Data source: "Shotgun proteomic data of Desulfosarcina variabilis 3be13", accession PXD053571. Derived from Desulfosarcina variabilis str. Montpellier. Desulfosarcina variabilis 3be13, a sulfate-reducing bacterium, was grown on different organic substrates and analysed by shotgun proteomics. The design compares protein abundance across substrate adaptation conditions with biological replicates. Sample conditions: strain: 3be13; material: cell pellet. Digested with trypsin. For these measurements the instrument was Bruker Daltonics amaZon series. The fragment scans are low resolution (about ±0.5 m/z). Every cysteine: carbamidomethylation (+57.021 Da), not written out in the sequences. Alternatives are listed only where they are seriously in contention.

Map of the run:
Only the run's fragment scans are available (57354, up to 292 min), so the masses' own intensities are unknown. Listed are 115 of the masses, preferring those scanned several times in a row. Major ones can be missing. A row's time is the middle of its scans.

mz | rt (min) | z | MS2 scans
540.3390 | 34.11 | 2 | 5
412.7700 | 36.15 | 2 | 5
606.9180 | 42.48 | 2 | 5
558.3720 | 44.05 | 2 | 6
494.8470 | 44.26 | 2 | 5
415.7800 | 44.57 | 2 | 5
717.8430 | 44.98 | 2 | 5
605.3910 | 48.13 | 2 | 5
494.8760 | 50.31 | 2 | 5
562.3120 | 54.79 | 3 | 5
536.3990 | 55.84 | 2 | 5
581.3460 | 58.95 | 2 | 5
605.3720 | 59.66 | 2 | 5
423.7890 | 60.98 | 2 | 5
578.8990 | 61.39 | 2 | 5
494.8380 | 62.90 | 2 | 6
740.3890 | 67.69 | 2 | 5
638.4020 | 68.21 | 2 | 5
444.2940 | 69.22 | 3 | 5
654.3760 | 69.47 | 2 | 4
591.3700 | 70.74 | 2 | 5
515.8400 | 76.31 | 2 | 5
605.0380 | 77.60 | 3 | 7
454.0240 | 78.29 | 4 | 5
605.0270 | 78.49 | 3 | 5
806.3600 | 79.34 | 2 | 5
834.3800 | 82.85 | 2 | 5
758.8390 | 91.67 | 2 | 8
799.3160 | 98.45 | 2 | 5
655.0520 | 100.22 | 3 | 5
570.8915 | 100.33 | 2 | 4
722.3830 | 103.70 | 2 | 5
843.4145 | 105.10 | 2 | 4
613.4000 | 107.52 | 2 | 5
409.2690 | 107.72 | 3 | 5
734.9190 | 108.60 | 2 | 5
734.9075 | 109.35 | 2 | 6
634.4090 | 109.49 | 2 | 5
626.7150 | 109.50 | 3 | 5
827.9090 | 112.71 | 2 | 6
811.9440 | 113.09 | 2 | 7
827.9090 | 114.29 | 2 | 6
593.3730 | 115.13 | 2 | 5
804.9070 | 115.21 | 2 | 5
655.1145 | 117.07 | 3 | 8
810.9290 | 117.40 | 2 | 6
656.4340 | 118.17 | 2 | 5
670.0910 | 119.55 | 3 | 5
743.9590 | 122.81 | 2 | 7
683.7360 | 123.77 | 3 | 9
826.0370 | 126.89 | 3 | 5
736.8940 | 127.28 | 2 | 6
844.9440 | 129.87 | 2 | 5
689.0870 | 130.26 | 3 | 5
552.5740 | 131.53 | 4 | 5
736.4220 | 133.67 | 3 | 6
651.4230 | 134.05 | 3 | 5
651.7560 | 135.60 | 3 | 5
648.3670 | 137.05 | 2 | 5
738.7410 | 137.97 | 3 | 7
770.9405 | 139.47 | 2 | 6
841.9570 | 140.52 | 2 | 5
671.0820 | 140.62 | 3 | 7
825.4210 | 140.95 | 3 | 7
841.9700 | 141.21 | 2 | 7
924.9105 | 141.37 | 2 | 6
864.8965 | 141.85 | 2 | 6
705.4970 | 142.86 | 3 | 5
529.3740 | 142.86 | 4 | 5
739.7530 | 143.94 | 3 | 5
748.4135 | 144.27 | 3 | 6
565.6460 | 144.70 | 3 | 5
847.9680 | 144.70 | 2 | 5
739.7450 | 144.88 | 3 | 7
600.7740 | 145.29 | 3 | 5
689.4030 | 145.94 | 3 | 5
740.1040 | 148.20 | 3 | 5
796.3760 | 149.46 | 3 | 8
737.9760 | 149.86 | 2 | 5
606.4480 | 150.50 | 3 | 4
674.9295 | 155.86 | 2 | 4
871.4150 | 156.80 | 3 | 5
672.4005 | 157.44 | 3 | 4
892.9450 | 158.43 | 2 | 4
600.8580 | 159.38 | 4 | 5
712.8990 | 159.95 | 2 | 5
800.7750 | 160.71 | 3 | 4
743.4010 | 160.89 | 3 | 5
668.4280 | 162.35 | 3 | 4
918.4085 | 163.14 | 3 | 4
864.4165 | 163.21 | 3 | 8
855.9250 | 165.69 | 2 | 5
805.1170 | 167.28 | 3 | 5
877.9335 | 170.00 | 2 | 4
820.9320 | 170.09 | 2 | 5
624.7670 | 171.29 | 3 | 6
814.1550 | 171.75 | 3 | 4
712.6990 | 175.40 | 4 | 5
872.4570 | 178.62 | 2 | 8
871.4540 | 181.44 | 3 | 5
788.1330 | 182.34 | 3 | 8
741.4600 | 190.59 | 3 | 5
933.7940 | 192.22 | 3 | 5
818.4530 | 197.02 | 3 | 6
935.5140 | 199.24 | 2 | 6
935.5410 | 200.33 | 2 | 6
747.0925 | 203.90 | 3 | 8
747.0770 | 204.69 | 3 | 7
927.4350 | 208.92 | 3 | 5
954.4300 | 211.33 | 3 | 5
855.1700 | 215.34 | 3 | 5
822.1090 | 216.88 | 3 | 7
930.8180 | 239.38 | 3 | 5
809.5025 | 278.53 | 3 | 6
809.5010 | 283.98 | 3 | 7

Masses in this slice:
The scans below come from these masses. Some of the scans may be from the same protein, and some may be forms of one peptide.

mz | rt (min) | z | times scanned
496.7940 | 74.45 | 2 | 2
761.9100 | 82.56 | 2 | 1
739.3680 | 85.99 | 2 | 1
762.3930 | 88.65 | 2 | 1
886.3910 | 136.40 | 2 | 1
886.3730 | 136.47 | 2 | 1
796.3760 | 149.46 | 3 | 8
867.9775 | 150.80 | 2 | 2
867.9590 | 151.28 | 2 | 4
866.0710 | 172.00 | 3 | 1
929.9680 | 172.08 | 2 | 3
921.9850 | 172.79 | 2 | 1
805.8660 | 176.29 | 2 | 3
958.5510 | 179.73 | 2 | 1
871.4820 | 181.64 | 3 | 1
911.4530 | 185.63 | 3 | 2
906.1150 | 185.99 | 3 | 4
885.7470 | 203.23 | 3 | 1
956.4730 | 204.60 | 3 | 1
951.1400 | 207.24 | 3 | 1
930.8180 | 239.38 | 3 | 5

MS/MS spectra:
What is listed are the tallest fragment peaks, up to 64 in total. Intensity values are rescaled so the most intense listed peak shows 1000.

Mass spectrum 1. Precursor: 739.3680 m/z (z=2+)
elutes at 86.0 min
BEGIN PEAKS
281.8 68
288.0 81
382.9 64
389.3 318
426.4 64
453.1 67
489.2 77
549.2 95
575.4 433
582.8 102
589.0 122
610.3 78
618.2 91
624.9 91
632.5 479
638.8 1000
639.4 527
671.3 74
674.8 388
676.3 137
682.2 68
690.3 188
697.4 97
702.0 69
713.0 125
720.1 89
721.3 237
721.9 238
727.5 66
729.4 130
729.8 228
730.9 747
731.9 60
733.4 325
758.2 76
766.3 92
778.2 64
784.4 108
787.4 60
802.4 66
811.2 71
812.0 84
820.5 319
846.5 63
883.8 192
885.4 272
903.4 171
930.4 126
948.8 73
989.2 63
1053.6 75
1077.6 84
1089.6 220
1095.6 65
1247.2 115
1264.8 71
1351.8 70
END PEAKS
Interpreted peaks: {"y3+": 389.3, "y5+": 575.4, "y7+": 733.4, "y8+": 820.5, "y10+": 1077.6, "y11++": 589.0, "b8+": 846.5, "b9+": 903.4, "b11+": 1089.6, "y8-H2O+": 802.4, "b9-H2O+": 885.4, "y6+ or y12++": 632.5}
Candidate: DVSVEQSTGSVTLR
ID confidence: near certain
Lower-ranked matches: nothing close

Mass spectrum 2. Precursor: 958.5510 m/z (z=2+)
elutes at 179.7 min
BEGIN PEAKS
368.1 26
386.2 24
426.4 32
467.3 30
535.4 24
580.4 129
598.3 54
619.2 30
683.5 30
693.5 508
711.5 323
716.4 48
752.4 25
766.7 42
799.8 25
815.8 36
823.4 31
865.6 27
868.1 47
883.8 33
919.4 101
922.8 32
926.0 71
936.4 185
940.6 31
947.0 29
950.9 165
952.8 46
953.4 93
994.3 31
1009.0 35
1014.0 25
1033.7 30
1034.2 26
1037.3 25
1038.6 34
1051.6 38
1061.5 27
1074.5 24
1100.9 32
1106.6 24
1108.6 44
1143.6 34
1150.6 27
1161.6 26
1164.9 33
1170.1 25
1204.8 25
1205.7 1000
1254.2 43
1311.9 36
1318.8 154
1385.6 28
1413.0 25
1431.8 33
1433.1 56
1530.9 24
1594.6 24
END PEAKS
Interpreted peaks: {"y6+": 752.4, "y10+": 1108.6, "y11+": 1205.7, "y12+": 1318.8, "y13+": 1431.8, "y14+": 1530.9, "b5+": 386.2, "b7+": 598.3, "b8+": 711.5, "b5-H2O+": 368.1, "b6-H2O+": 467.3, "b7-H2O+": 580.4, "b8-H2O+": 693.5, "a8+": 683.5}
Candidate: AGGTVVLLPGGEIFTSLER
ID confidence: near certain
Lower-ranked matches: nothing close

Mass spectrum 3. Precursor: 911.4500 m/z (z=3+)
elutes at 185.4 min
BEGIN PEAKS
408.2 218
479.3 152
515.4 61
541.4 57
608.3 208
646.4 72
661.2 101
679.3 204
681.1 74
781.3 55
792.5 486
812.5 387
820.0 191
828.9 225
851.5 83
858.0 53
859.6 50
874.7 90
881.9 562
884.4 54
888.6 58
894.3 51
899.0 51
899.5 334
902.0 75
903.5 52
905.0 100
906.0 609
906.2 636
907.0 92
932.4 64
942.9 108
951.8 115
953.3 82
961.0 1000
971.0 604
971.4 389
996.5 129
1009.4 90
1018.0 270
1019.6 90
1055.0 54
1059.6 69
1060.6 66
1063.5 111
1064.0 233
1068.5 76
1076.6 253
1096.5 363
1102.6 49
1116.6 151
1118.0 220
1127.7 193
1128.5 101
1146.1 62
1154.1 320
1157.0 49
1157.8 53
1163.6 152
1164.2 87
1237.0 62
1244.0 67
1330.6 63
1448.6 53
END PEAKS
Interpreted peaks: {"y3+": 408.2, "y4+": 479.3, "y5+": 608.3, "y6+": 679.3, "y7+": 792.5, "y9+": 1019.6, "y10+": 1076.6, "y16++": 881.9, "y18++": 961.0, "y19++": 1018.0, "y21++": 1096.5, "y22++": 1146.1, "b5+": 541.4, "b8+": 812.5, "b9+": 899.5, "b16++": 828.9, "b19++": 971.0, "b21++": 1063.5, "b22++": 1127.7, "b23++": 1163.6, "b16-H2O++": 820.0, "b23-H2O++": 1154.1}
Candidate: EIAQVGTISANNDETIGNIIAEAM(+15.99)NK
ID confidence: near certain
Lower-ranked matches: nothing close

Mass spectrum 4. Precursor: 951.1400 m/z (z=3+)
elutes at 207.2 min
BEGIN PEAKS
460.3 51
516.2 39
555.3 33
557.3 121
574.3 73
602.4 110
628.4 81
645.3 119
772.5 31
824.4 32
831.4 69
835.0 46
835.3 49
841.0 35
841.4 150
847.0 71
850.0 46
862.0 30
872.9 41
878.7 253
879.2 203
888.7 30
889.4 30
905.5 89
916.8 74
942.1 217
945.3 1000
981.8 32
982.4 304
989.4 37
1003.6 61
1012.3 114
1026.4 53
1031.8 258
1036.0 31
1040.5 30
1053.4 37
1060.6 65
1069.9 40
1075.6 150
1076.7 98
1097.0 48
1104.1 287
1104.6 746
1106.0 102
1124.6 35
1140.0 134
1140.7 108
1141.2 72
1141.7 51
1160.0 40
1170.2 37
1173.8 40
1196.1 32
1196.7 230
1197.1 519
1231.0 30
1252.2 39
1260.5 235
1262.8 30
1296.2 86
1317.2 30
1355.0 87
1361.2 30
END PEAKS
Interpreted peaks: {"y5+": 602.4, "y15++": 847.0, "y18++": 982.4, "y19++": 1031.8, "y20++": 1075.6, "y21++": 1104.1, "y22++": 1140.0, "y23++": 1197.1, "y24++": 1260.5, "y25++": 1317.2, "y25+++": 878.7, "b4+": 460.3, "b5+": 574.3, "b6+": 645.3, "b5-NH3+": 557.3, "b6-NH3+": 628.4, "parent-H2O+++": 945.3}
Candidate: FALQNAGSVASLMLTTEAMIAEKPDDK
ID confidence: very likely
Lower-ranked matches: nothing close

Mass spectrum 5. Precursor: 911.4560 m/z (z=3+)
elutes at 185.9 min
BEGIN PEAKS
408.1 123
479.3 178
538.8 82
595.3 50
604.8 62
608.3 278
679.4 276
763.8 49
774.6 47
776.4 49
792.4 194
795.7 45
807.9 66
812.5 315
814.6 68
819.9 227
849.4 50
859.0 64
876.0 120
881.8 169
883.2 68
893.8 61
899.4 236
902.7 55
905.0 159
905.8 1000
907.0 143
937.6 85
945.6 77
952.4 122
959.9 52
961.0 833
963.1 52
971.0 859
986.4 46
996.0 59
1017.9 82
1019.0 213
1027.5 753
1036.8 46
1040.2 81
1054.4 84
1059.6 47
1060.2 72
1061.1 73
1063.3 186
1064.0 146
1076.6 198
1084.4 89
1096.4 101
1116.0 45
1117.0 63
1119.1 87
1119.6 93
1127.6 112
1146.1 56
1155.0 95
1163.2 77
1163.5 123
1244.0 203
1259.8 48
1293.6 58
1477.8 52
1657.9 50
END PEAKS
The same precursor as scan 3. Recurring here: that scan's y6+, y7+, y10+, y16++, y18++, y19++, y21++ and y22++.
Interpreted peaks: {"y3+": 408.1, "y4+": 479.3, "y5+": 608.3, "y6+": 679.4, "y7+": 792.4, "y10+": 1076.6, "y10++": 538.8, "y16++": 881.8, "y18++": 961.0, "y19++": 1017.9, "y21++": 1096.4, "y22++": 1146.1, "b8+": 812.5, "b9+": 899.4, "b11+": 1084.4, "b19++": 971.0, "b20++": 1027.5, "b21++": 1063.3, "b22++": 1127.6, "b23++": 1163.5, "b16-H2O++": 819.9}
Candidate: EIAQVGTISANNDETIGNIIAEAM(+15.99)NK
ID confidence: near certain
Lower-ranked matches: nothing close

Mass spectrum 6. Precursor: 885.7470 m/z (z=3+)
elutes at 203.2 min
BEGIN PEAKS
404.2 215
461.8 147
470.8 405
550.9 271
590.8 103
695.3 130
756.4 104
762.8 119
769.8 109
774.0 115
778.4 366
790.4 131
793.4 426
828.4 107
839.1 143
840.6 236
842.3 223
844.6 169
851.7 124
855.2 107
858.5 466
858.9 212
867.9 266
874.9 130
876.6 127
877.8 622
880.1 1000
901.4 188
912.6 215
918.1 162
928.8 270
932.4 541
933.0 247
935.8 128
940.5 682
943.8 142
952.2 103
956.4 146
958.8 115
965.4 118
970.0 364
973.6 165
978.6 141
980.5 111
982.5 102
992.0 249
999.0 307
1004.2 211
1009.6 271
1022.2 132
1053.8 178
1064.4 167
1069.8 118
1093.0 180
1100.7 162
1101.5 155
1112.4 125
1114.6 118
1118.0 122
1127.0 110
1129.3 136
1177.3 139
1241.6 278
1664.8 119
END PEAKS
Interpreted peaks: {"y3+": 404.2, "y6+": 793.4, "y7+": 940.5, "y7++": 470.8, "y8+": 1100.7, "y8++": 550.9, "y13++": 839.1, "y15++": 970.0, "y18++": 1129.3, "b14++": 778.4, "b15++": 858.5, "b16++": 932.4, "b17++": 980.5, "parent-H2O+++": 880.1}
Candidate: DIGLFNGYVDSNFICFPYETQR
ID confidence: very likely
Lower-ranked matches: nothing close

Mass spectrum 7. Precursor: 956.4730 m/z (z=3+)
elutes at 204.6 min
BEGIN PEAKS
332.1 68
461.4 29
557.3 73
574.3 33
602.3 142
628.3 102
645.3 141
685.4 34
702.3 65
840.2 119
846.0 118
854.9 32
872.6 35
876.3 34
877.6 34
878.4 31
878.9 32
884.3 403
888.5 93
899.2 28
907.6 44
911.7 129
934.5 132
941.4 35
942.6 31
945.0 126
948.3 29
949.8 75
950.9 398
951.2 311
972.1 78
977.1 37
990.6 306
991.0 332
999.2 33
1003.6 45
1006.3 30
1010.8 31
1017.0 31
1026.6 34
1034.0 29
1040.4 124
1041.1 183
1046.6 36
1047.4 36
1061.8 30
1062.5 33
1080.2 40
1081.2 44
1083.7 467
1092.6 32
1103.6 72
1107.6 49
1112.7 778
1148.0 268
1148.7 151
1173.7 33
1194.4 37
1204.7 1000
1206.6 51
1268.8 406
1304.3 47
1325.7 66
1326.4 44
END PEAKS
Against scan 4, this peptide measures about 16.00 Da heavier. Recurring here: scan 4's b5+, b6+ and y5+. Moved by the same mass, divided by the ion's charge: scan 4's y15++ to 854.9, y18++ to 990.6, y20++ to 1083.7, y22++ to 1148.0, y23++ to 1204.7.
Interpreted peaks: {"y5+": 602.3, "y9+": 1062.5, "y15++": 854.9, "y16++": 911.7, "y18++": 990.6, "y19++": 1040.4, "y20++": 1083.7, "y22++": 1148.0, "y23++": 1204.7, "y24++": 1268.8, "b3+": 332.1, "b5+": 574.3, "b6+": 645.3, "b9+": 888.5, "b11+": 1046.6, "b19++": 977.1, "y24-H2O+++": 840.2, "b5-NH3+": 557.3, "b6-NH3+": 628.3, "b7-NH3+": 685.4, "b10-H2O+": 941.4, "y15-H2O++ or y24+++": 846.0, "parent-H2O+++": 950.9}
Candidate: FALQNAGSVASLMLTTEAM(+15.99)IAEKPDDK
ID confidence: toss-up
Lower-ranked matches: FALQNAGSVASLM(+15.99)LTTEAMIAEKPDDK [long shot]

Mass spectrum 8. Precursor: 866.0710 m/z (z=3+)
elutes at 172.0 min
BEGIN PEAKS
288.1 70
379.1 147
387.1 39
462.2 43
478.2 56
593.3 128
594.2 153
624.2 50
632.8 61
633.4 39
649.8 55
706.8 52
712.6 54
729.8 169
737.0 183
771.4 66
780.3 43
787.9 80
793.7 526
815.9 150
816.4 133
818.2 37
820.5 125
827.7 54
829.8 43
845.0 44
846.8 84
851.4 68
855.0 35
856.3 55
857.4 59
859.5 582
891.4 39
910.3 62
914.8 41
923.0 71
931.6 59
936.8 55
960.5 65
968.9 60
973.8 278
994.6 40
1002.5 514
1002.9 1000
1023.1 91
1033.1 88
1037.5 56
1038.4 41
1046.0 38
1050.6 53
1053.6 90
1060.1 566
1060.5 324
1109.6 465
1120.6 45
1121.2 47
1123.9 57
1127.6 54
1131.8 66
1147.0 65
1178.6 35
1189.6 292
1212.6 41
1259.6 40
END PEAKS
Interpreted peaks: {"y2+": 288.1, "y8+": 1037.5, "y10++": 632.8, "y12++": 729.8, "y16++": 973.8, "y17++": 1002.9, "y18++": 1060.1, "y19++": 1109.6, "y20++": 1189.6, "y20+++": 793.7, "b3+": 379.1, "b4+": 478.2, "b5+": 593.3, "b14++": 780.3, "b18++": 1033.1, "y8+ M+1": 1038.4}
Candidate: FACVDGPEFDGHQVNFDELMLR
ID confidence: near certain
Lower-ranked matches: nothing close

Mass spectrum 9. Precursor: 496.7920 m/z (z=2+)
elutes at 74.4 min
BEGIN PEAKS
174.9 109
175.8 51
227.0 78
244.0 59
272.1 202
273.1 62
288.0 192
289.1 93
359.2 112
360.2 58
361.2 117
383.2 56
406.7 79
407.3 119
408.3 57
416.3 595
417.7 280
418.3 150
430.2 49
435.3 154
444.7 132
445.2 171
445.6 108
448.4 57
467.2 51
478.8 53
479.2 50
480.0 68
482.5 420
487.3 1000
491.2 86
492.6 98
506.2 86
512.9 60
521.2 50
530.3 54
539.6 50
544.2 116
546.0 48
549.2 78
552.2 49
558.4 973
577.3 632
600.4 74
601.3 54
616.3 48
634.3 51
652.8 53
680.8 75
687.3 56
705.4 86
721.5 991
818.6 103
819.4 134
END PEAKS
Interpreted peaks: {"y3+": 359.2, "y4+": 416.3, "y5+": 487.3, "y6+": 558.4, "y7+": 721.5, "y7++": 361.2, "y8++": 417.7, "b3+": 272.1, "b4+": 435.3, "b5+": 506.2, "b6+": 577.3, "b7+": 634.3, "b8+": 705.4, "b9+": 818.6, "b7-H2O+": 616.3, "a4+": 407.3}
Candidate: TGIYAAGAIR
ID confidence: near certain
Lower-ranked matches: nothing close

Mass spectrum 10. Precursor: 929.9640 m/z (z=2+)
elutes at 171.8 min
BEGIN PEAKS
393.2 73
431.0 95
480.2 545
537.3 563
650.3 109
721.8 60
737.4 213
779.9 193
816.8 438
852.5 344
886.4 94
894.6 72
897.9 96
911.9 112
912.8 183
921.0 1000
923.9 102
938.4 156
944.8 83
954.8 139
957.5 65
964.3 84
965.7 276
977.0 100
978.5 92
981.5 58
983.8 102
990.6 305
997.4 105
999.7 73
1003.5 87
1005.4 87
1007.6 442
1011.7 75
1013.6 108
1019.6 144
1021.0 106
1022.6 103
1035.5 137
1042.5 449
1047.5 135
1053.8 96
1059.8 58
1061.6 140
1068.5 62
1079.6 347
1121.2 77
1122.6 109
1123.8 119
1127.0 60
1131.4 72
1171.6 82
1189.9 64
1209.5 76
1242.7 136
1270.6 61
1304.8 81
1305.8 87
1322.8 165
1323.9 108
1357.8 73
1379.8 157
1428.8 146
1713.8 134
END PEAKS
Interpreted peaks: {"y3+": 393.2, "y4+": 480.2, "y5+": 537.3, "y6+": 650.3, "y7+": 737.4, "y8+": 852.5, "y9+": 965.7, "y10+": 1079.6, "y11+": 1242.7, "y12+": 1357.8, "y13+": 1428.8, "y15++": 816.8, "b8+": 894.6, "b9+": 1007.6, "b10+": 1122.6, "b11+": 1209.5, "b12+": 1322.8, "b13+": 1379.8, "y10-H2O+": 1061.6, "b9-NH3+": 990.6, "b12-H2O+": 1304.8, "b12-NH3+": 1305.8, "parent-H2O++": 921.0, "b12+ M+1": 1323.9}
Candidate: IIGFADYNIDSIGSM(+15.99)VK
ID confidence: near certain
Lower-ranked matches: nothing close

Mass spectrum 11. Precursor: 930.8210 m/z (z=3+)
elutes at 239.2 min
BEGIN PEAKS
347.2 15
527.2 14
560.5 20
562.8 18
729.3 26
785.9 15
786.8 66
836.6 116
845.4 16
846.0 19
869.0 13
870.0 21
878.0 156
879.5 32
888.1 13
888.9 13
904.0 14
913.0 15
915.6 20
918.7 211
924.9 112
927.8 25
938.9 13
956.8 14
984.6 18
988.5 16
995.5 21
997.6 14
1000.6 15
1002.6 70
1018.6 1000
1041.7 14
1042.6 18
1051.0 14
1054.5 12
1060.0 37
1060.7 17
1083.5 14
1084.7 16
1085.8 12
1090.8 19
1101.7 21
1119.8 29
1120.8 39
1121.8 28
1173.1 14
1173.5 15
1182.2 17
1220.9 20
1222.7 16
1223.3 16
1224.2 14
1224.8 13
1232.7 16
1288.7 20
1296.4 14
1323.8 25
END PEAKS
Interpreted peaks: {"y9+": 1018.6, "y10+": 1119.8, "y10++": 560.5, "y11+": 1220.9, "y19++": 995.5, "y20++": 1060.0, "b8+": 915.6, "b9+": 1002.6, "b14++": 729.3, "b17-H2O++": 878.0, "b16++ or y16-H2O++": 836.6, "parent-H2O+++": 924.9}
Candidate: TDITLEELSVVADAITTPYQAIVEAK
ID confidence: very likely
Lower-ranked matches: nothing close

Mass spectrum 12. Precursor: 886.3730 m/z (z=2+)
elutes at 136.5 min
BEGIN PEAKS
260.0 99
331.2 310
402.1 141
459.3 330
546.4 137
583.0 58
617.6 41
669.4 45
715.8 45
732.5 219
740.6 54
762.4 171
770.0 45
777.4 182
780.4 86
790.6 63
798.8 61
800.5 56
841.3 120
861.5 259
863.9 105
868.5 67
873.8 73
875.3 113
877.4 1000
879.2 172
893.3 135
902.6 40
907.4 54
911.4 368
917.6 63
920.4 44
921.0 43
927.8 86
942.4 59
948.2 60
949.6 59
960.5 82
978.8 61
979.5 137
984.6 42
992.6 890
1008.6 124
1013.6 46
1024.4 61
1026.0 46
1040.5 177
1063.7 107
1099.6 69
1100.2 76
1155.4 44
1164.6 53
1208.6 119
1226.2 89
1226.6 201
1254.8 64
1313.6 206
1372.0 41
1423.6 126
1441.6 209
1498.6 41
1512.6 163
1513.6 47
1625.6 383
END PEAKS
Interpreted peaks: {"y3+": 331.2, "y5+": 459.3, "y6+": 546.4, "y8+": 732.5, "y9+": 861.5, "y10+": 992.6, "y11+": 1063.7, "y15++": 777.4, "b7+": 780.4, "b8+": 911.4, "b9+": 1040.5, "b10+": 1155.4, "b11+": 1226.6, "b12+": 1313.6, "b14+": 1441.6, "b15+": 1512.6, "b16+": 1625.6, "b7-H2O+": 762.4, "b8-H2O+": 893.3, "b11-H2O+": 1208.6, "b14-H2O+": 1423.6, "parent-H2O++": 877.4, "b15+ M+1": 1513.6}
Candidate: SMTMEEAMEDASGAALK
ID confidence: near certain
Lower-ranked matches: nothing close

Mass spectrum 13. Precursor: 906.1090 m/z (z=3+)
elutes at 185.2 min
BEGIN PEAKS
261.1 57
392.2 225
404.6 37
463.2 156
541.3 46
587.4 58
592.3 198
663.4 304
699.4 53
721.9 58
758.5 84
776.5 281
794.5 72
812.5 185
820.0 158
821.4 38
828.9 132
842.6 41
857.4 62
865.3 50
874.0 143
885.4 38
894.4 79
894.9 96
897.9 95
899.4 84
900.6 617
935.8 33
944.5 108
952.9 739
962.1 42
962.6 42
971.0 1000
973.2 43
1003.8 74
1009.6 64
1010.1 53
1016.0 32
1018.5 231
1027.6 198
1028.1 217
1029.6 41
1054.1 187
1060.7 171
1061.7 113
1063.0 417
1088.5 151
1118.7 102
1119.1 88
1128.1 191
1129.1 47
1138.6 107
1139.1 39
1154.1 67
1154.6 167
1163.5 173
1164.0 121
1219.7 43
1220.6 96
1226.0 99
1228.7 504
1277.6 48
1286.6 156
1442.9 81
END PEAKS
Against scan 3, the neutral mass is about 16.02 Da lighter. The peaks in common include scan 3's b5+, b8+, b9+, b16++, b19++, b21++, b22++ and b23++. Moved by the same mass: that scan's y3+ to 392.2, y4+ to 463.2, y5+ to 592.3, y6+ to 663.4, y7+ to 776.5.
Interpreted peaks: {"y2+": 261.1, "y3+": 392.2, "y4+": 463.2, "y5+": 592.3, "y6+": 663.4, "y7+": 776.5, "y10+": 1060.7, "y11++": 587.4, "y16++": 874.0, "y18++": 952.9, "y19++": 1009.6, "y21++": 1088.5, "y22++": 1138.6, "b5+": 541.3, "b7+": 699.4, "b8+": 812.5, "b9+": 899.4, "b14+": 1442.9, "b14++": 721.9, "b16++": 828.9, "b19++": 971.0, "b20++": 1027.6, "b21++": 1063.0, "b22++": 1128.1, "b23++": 1163.5, "b24++": 1228.7, "y7-H2O+": 758.5, "b8-H2O+": 794.5, "b16-H2O++": 820.0, "b19-H2O++": 962.1, "b20-H2O++": 1018.5, "b21-H2O++": 1054.1, "b22-H2O++": 1118.7, "b23-H2O++": 1154.1, "b24-H2O++": 1219.7, "y10+ M+1": 1061.7}
Candidate: EIAQVGTISANNDETIGNIIAEAMNK
ID confidence: near certain
Lower-ranked matches: nothing close

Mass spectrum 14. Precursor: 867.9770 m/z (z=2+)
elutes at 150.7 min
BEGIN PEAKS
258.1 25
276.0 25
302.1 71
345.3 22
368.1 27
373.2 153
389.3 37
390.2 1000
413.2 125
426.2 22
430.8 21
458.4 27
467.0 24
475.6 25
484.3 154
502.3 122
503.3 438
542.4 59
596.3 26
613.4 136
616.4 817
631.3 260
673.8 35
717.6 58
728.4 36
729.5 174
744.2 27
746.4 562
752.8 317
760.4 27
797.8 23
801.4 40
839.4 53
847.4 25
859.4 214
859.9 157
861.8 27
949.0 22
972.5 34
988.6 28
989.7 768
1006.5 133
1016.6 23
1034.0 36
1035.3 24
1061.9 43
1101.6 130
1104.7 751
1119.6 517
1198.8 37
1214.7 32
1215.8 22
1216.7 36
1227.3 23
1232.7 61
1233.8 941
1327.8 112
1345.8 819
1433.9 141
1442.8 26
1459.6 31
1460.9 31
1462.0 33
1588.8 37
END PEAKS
Interpreted peaks: {"y3+": 390.2, "y4+": 503.3, "y5+": 616.4, "y6+": 729.5, "y8+": 989.7, "y9+": 1104.7, "y10+": 1233.8, "y12+": 1433.9, "y12++": 717.6, "y13++": 752.8, "b3+": 302.1, "b4+": 389.3, "b5+": 502.3, "b6+": 631.3, "b7+": 746.4, "b9+": 1006.5, "b10+": 1119.6, "b11+": 1232.7, "b12+": 1345.8, "b14+": 1588.8, "y3-NH3+": 373.2, "y8-NH3+": 972.5, "y10-NH3+": 1216.7, "b5-H2O+": 484.3, "b6-H2O+": 613.4, "b7-H2O+": 728.4, "b9-H2O+": 988.6, "b10-H2O+": 1101.6, "b11-H2O+": 1214.7, "b12-H2O+": 1327.8, "b13-NH3+": 1442.8, "parent-NH3++": 859.9}
Candidate: MVASLEDPYILINEK
ID confidence: near certain
Lower-ranked matches: nothing close

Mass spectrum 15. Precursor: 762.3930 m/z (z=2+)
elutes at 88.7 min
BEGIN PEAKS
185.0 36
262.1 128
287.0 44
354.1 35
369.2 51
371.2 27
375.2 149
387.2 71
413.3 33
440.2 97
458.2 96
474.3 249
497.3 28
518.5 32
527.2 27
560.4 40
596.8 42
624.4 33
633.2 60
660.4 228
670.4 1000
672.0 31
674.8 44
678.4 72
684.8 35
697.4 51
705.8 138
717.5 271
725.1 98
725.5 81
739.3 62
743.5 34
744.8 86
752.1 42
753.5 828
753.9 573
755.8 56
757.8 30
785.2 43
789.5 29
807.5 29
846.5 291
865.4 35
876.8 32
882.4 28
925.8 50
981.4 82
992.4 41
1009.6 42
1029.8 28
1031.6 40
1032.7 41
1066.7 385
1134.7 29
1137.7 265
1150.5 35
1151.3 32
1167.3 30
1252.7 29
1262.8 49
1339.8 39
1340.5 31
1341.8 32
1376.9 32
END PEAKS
Interpreted peaks: {"y2+": 262.1, "y3+": 375.2, "y4+": 474.3, "y6+": 660.4, "y7+": 717.5, "y8+": 846.5, "y9+": 1009.6, "y10+": 1066.7, "y11+": 1137.7, "y12+": 1252.7, "y13+": 1339.8, "y13++": 670.4, "y14++": 705.8, "b2+": 185.0, "b4+": 387.2, "b5+": 458.2, "b7+": 678.4, "b8+": 807.5, "y9-NH3+": 992.4, "b4-H2O+": 369.2, "b5-H2O+": 440.2, "b6-H2O+": 497.3, "parent-H2O++": 753.5}
Candidate: IASN(+0.98)AGYEGSVVIDK
ID confidence: near certain
Lower-ranked matches: nothing close

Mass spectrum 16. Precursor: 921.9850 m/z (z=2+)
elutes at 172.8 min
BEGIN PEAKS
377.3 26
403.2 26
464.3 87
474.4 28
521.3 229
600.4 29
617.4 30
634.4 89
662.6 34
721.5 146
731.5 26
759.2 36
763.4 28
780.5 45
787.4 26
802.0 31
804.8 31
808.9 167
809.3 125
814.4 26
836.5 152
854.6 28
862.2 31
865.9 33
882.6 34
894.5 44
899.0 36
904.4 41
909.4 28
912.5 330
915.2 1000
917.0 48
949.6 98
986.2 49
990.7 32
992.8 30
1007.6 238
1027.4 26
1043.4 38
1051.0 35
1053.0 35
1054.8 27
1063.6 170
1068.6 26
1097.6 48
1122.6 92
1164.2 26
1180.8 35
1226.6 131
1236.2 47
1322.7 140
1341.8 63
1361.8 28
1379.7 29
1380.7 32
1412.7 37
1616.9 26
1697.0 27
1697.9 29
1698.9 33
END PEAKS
Compared with scan 10, the neutral mass is about 15.96 Da lighter. Recurring here: that scan's b8+, b9+, b10+, b12+ and b13+. Shifted by that mass: scan 10's y3+ to 377.3, y4+ to 464.3, y5+ to 521.3, y6+ to 634.4, y7+ to 721.5.
Interpreted peaks: {"y3+": 377.3, "y4+": 464.3, "y5+": 521.3, "y6+": 634.4, "y7+": 721.5, "y8+": 836.5, "y9+": 949.6, "y10+": 1063.6, "y11+": 1226.6, "y12+": 1341.8, "y13+": 1412.7, "y15+": 1616.9, "y15++": 808.9, "b8+": 894.5, "b9+": 1007.6, "b10+": 1122.6, "b12+": 1322.7, "b13+": 1379.7, "b7-NH3+": 763.4, "b13-H2O+": 1361.8, "a4+": 403.2, "a5+": 474.4, "parent-H2O++": 912.5}
Candidate: IIGFADYNIDSIGSMVK
ID confidence: near certain
Lower-ranked matches: nothing close

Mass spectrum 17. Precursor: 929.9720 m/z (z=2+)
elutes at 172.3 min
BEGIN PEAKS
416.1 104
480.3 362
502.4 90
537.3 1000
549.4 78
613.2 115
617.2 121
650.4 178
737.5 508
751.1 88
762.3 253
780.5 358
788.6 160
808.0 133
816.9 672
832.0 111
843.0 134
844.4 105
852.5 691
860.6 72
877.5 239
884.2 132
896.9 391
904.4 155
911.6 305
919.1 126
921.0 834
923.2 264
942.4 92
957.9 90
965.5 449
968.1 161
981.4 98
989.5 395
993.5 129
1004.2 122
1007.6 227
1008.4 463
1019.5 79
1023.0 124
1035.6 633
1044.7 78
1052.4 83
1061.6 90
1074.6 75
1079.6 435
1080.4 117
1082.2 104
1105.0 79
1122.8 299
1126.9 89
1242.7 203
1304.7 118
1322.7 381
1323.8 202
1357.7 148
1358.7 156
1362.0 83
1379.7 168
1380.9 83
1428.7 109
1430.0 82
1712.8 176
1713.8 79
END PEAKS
Same precursor as scan 10 and at about the same time. Recurring here: scan 10's y7+, y8+, y9+, y10+, y11+, y12+, y13+ and y15++.
Interpreted peaks: {"y4+": 480.3, "y5+": 537.3, "y6+": 650.4, "y7+": 737.5, "y8+": 852.5, "y9+": 965.5, "y10+": 1079.6, "y11+": 1242.7, "y12+": 1357.7, "y13+": 1428.7, "y14++": 788.6, "y15++": 816.9, "b5+": 502.4, "b7+": 780.5, "b9+": 1007.6, "b12+": 1322.7, "b13+": 1379.7, "b16+": 1712.8, "y10-H2O+": 1061.6, "b8-NH3+": 877.5, "b12-H2O+": 1304.7, "parent-H2O++": 921.0, "y10+ M+1": 1080.4, "b12+ M+1": 1323.8, "y12+ M+1": 1358.7, "b13+ M+1": 1380.9, "b16+ M+1": 1713.8}
Candidate: IIGFADYNIDSIGSM(+15.99)VK
ID confidence: near certain
Lower-ranked matches: nothing close

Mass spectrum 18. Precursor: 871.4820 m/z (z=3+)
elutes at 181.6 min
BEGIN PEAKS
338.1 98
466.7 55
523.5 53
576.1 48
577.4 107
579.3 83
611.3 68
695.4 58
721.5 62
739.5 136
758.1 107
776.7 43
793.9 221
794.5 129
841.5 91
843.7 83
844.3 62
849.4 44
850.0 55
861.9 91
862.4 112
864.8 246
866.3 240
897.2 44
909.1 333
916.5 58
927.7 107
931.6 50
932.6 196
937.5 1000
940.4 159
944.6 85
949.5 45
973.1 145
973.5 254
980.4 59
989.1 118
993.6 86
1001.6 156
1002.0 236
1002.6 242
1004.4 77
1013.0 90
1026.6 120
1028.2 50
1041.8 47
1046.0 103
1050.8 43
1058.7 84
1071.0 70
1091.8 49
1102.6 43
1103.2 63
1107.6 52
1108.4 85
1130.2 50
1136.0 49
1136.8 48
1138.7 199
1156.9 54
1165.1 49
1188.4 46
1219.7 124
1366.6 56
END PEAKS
Interpreted peaks: {"y2+": 338.1, "y8+": 931.6, "y14++": 793.9, "y15++": 843.7, "y16++": 909.1, "y17++": 937.5, "y18++": 973.5, "y19++": 1002.0, "y21++": 1107.6, "b6+": 611.3, "b8+": 739.5, "b10+": 927.7, "b11+": 1026.6, "b17++": 841.5, "b20++": 989.1, "b21++": 1046.0, "b22++": 1102.6, "b24++": 1219.7, "b8-H2O+": 721.5}
Candidate: ADLVVLGAGMVPVTKDDPVVNLAYR
ID confidence: near certain
Lower-ranked matches: nothing close

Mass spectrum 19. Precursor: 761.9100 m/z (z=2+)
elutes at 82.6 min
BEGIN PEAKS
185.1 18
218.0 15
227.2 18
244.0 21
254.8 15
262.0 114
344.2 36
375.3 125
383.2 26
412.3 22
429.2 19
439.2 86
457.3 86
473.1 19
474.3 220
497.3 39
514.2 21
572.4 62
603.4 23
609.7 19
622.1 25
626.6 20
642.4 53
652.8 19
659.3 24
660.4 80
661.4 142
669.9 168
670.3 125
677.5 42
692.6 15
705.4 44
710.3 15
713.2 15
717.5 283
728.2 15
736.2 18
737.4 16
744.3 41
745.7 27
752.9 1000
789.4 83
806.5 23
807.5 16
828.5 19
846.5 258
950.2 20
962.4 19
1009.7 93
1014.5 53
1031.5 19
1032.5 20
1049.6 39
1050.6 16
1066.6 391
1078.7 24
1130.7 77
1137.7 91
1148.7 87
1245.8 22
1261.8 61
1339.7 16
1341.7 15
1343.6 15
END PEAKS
Against scan 15, this peptide measures about 0.97 Da lighter. Recurring here: scan 15's y4+, y7+, y8+, y9+, y10+, y11+, y13++ and y14++.
Interpreted peaks: {"y2+": 262.0, "y3+": 375.3, "y4+": 474.3, "y7+": 717.5, "y8+": 846.5, "y9+": 1009.7, "y10+": 1066.6, "y11+": 1137.7, "y12++": 626.6, "y13++": 669.9, "y14++": 705.4, "b5+": 457.3, "b6+": 514.2, "b7+": 677.5, "b8+": 806.5, "b12+": 1148.7, "b13+": 1261.8, "y6-H2O+": 642.4, "b5-H2O+": 439.2, "b6-NH3+": 497.3, "b7-H2O+": 659.3, "b8-NH3+": 789.4, "b12-H2O+": 1130.7, "y6+ or b7-NH3+": 660.4, "parent-H2O++": 752.9}
Candidate: IASNAGYEGSVVIDK
ID confidence: near certain
Lower-ranked matches: nothing close

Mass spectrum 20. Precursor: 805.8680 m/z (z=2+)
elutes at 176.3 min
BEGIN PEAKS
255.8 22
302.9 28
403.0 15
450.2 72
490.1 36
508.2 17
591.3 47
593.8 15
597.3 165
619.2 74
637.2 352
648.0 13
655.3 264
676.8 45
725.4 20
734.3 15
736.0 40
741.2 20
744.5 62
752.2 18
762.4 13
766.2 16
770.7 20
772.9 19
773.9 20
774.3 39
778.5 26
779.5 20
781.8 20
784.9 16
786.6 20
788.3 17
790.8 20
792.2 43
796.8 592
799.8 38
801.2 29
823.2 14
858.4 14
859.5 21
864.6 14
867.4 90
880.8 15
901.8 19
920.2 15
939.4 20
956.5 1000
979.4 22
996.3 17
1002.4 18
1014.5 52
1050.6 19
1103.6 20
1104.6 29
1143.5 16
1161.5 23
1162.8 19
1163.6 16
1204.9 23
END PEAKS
Interpreted peaks: {"y3+": 450.2, "y4+": 597.3, "y5+": 744.5, "y6+": 859.5, "y7+": 956.5, "b6+": 655.3, "b8+": 867.4, "b9+": 1014.5, "b10+": 1161.5, "b5-H2O+": 490.1, "b6-H2O+": 637.2, "parent-H2O++": 796.8}
Candidate: SGDM(+15.99)TFPDFFFQR
ID confidence: near certain
Lower-ranked matches: nothing close

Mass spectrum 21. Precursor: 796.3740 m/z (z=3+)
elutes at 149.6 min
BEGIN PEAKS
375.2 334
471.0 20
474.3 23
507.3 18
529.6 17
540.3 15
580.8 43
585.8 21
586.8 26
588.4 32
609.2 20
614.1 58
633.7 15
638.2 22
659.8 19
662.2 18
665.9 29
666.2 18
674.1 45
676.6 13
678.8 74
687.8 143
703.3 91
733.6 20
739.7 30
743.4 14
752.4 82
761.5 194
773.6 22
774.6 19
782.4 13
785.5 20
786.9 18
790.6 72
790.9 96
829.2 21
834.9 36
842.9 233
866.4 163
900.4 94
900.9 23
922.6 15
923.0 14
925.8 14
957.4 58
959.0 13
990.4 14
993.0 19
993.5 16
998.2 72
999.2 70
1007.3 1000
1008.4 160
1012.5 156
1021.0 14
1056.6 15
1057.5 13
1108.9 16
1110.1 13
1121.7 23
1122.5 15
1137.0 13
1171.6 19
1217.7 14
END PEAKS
Interpreted peaks: {"y3+": 375.2, "y4+": 474.3, "y5+": 588.4, "y6+": 703.3, "y7+": 866.4, "y9++": 580.8, "y10++": 609.2, "y11++": 665.9, "b11++": 585.8, "b13++": 687.8, "b14++": 761.5, "b16++": 900.4, "b17++": 957.4, "b18++": 1007.3, "b13-H2O++": 678.8, "b14-H2O++": 752.4, "b18-H2O++": 998.2, "parent-H2O+++": 790.6}
Candidate: VAGCGVCHTDLGFFYDNVPMK
ID confidence: near certain
Lower-ranked matches: nothing close

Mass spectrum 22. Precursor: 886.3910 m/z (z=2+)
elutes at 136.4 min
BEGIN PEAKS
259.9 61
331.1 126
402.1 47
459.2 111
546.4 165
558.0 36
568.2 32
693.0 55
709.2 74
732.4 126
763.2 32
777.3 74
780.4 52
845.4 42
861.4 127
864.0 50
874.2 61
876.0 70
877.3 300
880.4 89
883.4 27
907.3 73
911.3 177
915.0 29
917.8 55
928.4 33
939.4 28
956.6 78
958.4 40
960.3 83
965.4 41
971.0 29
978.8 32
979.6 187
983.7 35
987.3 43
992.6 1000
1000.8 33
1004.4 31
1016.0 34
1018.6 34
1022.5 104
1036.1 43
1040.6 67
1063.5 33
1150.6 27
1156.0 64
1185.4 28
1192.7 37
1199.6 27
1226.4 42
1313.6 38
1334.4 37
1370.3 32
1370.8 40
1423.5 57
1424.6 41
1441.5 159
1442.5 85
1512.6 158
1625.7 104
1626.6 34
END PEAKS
The same precursor as scan 12 and at about the same time. Shared peaks include scan 12's b16+, y3+, y5+, y6+, y8+, y9+, y10+ and y11+.
Interpreted peaks: {"y3+": 331.1, "y4+": 402.1, "y5+": 459.2, "y6+": 546.4, "y8+": 732.4, "y9+": 861.4, "y10+": 992.6, "y11+": 1063.5, "y12+": 1192.7, "b6+": 709.2, "b7+": 780.4, "b8+": 911.3, "b9+": 1040.6, "b11+": 1226.4, "b12+": 1313.6, "b13+": 1370.3, "b14+": 1441.5, "b15+": 1512.6, "b16+": 1625.7, "b9-H2O+": 1022.5, "b14-H2O+": 1423.5, "a8+": 883.4, "parent-H2O++": 877.3, "b14-H2O+ M+1": 1424.6, "b14+ M+1": 1442.5, "b16+ M+1": 1626.6}
Candidate: SMTMEEAMEDASGAALK
ID confidence: near certain
Lower-ranked matches: nothing close

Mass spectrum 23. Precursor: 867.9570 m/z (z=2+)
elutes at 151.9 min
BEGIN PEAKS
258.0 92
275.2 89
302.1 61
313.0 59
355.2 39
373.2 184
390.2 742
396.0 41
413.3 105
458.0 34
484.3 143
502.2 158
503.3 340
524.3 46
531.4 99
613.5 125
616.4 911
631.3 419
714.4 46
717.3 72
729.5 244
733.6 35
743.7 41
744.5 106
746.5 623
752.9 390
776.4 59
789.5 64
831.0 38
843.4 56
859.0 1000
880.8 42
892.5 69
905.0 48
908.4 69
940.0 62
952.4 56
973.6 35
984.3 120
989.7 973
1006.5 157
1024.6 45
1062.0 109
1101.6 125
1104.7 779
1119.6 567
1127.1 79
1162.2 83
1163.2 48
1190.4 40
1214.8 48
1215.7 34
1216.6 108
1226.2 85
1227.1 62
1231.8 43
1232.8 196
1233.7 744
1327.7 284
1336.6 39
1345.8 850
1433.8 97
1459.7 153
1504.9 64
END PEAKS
Same precursor as scan 14. The peaks in common include that scan's y4+, y5+, y6+, y8+, y9+, y10+, y12+ and y13++.
Interpreted peaks: {"y3+": 390.2, "y4+": 503.3, "y5+": 616.4, "y6+": 729.5, "y7+": 892.5, "y8+": 989.7, "y9+": 1104.7, "y10+": 1233.7, "y12+": 1433.8, "y13+": 1504.9, "y13++": 752.9, "b3+": 302.1, "b5+": 502.2, "b6+": 631.3, "b7+": 746.5, "b8+": 843.4, "b9+": 1006.5, "b10+": 1119.6, "b11+": 1232.8, "b12+": 1345.8, "b13+": 1459.7, "y3-NH3+": 373.2, "y10-NH3+": 1216.6, "b5-H2O+": 484.3, "b6-H2O+": 613.5, "b10-H2O+": 1101.6, "b11-H2O+": 1214.8, "b12-H2O+": 1327.7, "parent-H2O++": 859.0}
Candidate: MVASLEDPYILINEK
ID confidence: near certain
Lower-ranked matches: nothing close

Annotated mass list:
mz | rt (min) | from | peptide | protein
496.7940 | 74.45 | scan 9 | TGIYAAGAIR | Heterodisulfide reductase subunit A (A0A5K7ZVE9)
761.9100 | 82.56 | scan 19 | IASNAGYEGSVVIDK | Chaperonin GroEL (A0A5K7ZKW5)
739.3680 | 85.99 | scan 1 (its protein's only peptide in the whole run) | DVSVEQSTGSVTLR | MexX family efflux pump subunit (A0A5K7Z9W4) (rests on one peptide)
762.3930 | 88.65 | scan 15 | IASN(+0.98)AGYEGSVVIDK | Chaperonin GroEL (A0A5K7ZKW5)
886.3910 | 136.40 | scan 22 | SMTMEEAMEDASGAALK | Heterodisulfide reductase subunit A (A0A5K7ZVE9)
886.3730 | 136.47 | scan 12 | SMTMEEAMEDASGAALK | Heterodisulfide reductase subunit A (A0A5K7ZVE9)
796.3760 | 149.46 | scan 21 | VAGCGVCHTDLGFFYDNVPMK | Dehydrogenase (A0A5K8A110)
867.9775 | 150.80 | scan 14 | MVASLEDPYILINEK | Chaperonin GroEL (A0A5K7ZKW5)
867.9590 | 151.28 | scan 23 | MVASLEDPYILINEK | Chaperonin GroEL (A0A5K7ZKW5)
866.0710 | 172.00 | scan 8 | FACVDGPEFDGHQVNFDELMLR | Ferredoxin-NADP+ reductase subunit alpha (A0A5K7Z283)
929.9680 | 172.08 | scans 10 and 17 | IIGFADYNIDSIGSM(+15.99)VK | Heterodisulfide reductase subunit A (A0A5K7ZVE9)
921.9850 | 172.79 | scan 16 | IIGFADYNIDSIGSMVK | Heterodisulfide reductase subunit A (A0A5K7ZVE9)
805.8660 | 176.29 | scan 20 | SGDM(+15.99)TFPDFFFQR | Heterodisulfide reductase subunit A (A0A5K7ZVE9)
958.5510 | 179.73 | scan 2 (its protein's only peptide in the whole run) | AGGTVVLLPGGEIFTSLER | C4-dicarboxylate ABC transporter (A0A5K7ZZ33) (rests on one peptide)
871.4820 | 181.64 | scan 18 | ADLVVLGAGMVPVTKDDPVVNLAYR | Heterodisulfide reductase subunit A (A0A5K7ZVE9)
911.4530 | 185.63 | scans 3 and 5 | EIAQVGTISANNDETIGNIIAEAM(+15.99)NK | Chaperonin GroEL (A0A5K7ZKW5)
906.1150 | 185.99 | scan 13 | EIAQVGTISANNDETIGNIIAEAMNK | Chaperonin GroEL (A0A5K7ZKW5)
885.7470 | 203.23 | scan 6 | DIGLFNGYVDSNFICFPYETQR | a variant or close relative of Heterodisulfide reductase subunit A (A0A5K7ZVE9)
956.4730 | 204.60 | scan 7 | FALQNAGSVASLMLTTEAM(+15.99)IAEKPDDK (site uncertain) | Chaperonin GroEL (A0A5K7ZKW5)
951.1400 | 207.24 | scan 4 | FALQNAGSVASLMLTTEAMIAEKPDDK | Chaperonin GroEL (A0A5K7ZKW5)
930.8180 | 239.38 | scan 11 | TDITLEELSVVADAITTPYQAIVEAK | a variant or close relative of Dehydrogenase (A0A5K8A110)

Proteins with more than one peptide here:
- Scans 3, 4, 5, 7, 13, 14, 15, 19 and 23: 4 peptides of Chaperonin GroEL (groL_1, A0A5K7ZKW5, Desulfosarcina ovata). These scans cover residues 143-168, 211-225, 453-467 and 501-527 of its 553 residues.
- Scans 6, 9, 10, 12, 16, 17, 18, 20 and 22: 6 peptides of Heterodisulfide reductase subunit A (DSCO28_47910, A0A5K7ZVE9, Desulfosarcina ovata) or of its close relatives.
- Scans 11 and 21: 2 peptides of Dehydrogenase (DSCO28_67890, A0A5K8A110, Desulfosarcina ovata) or of its close relatives.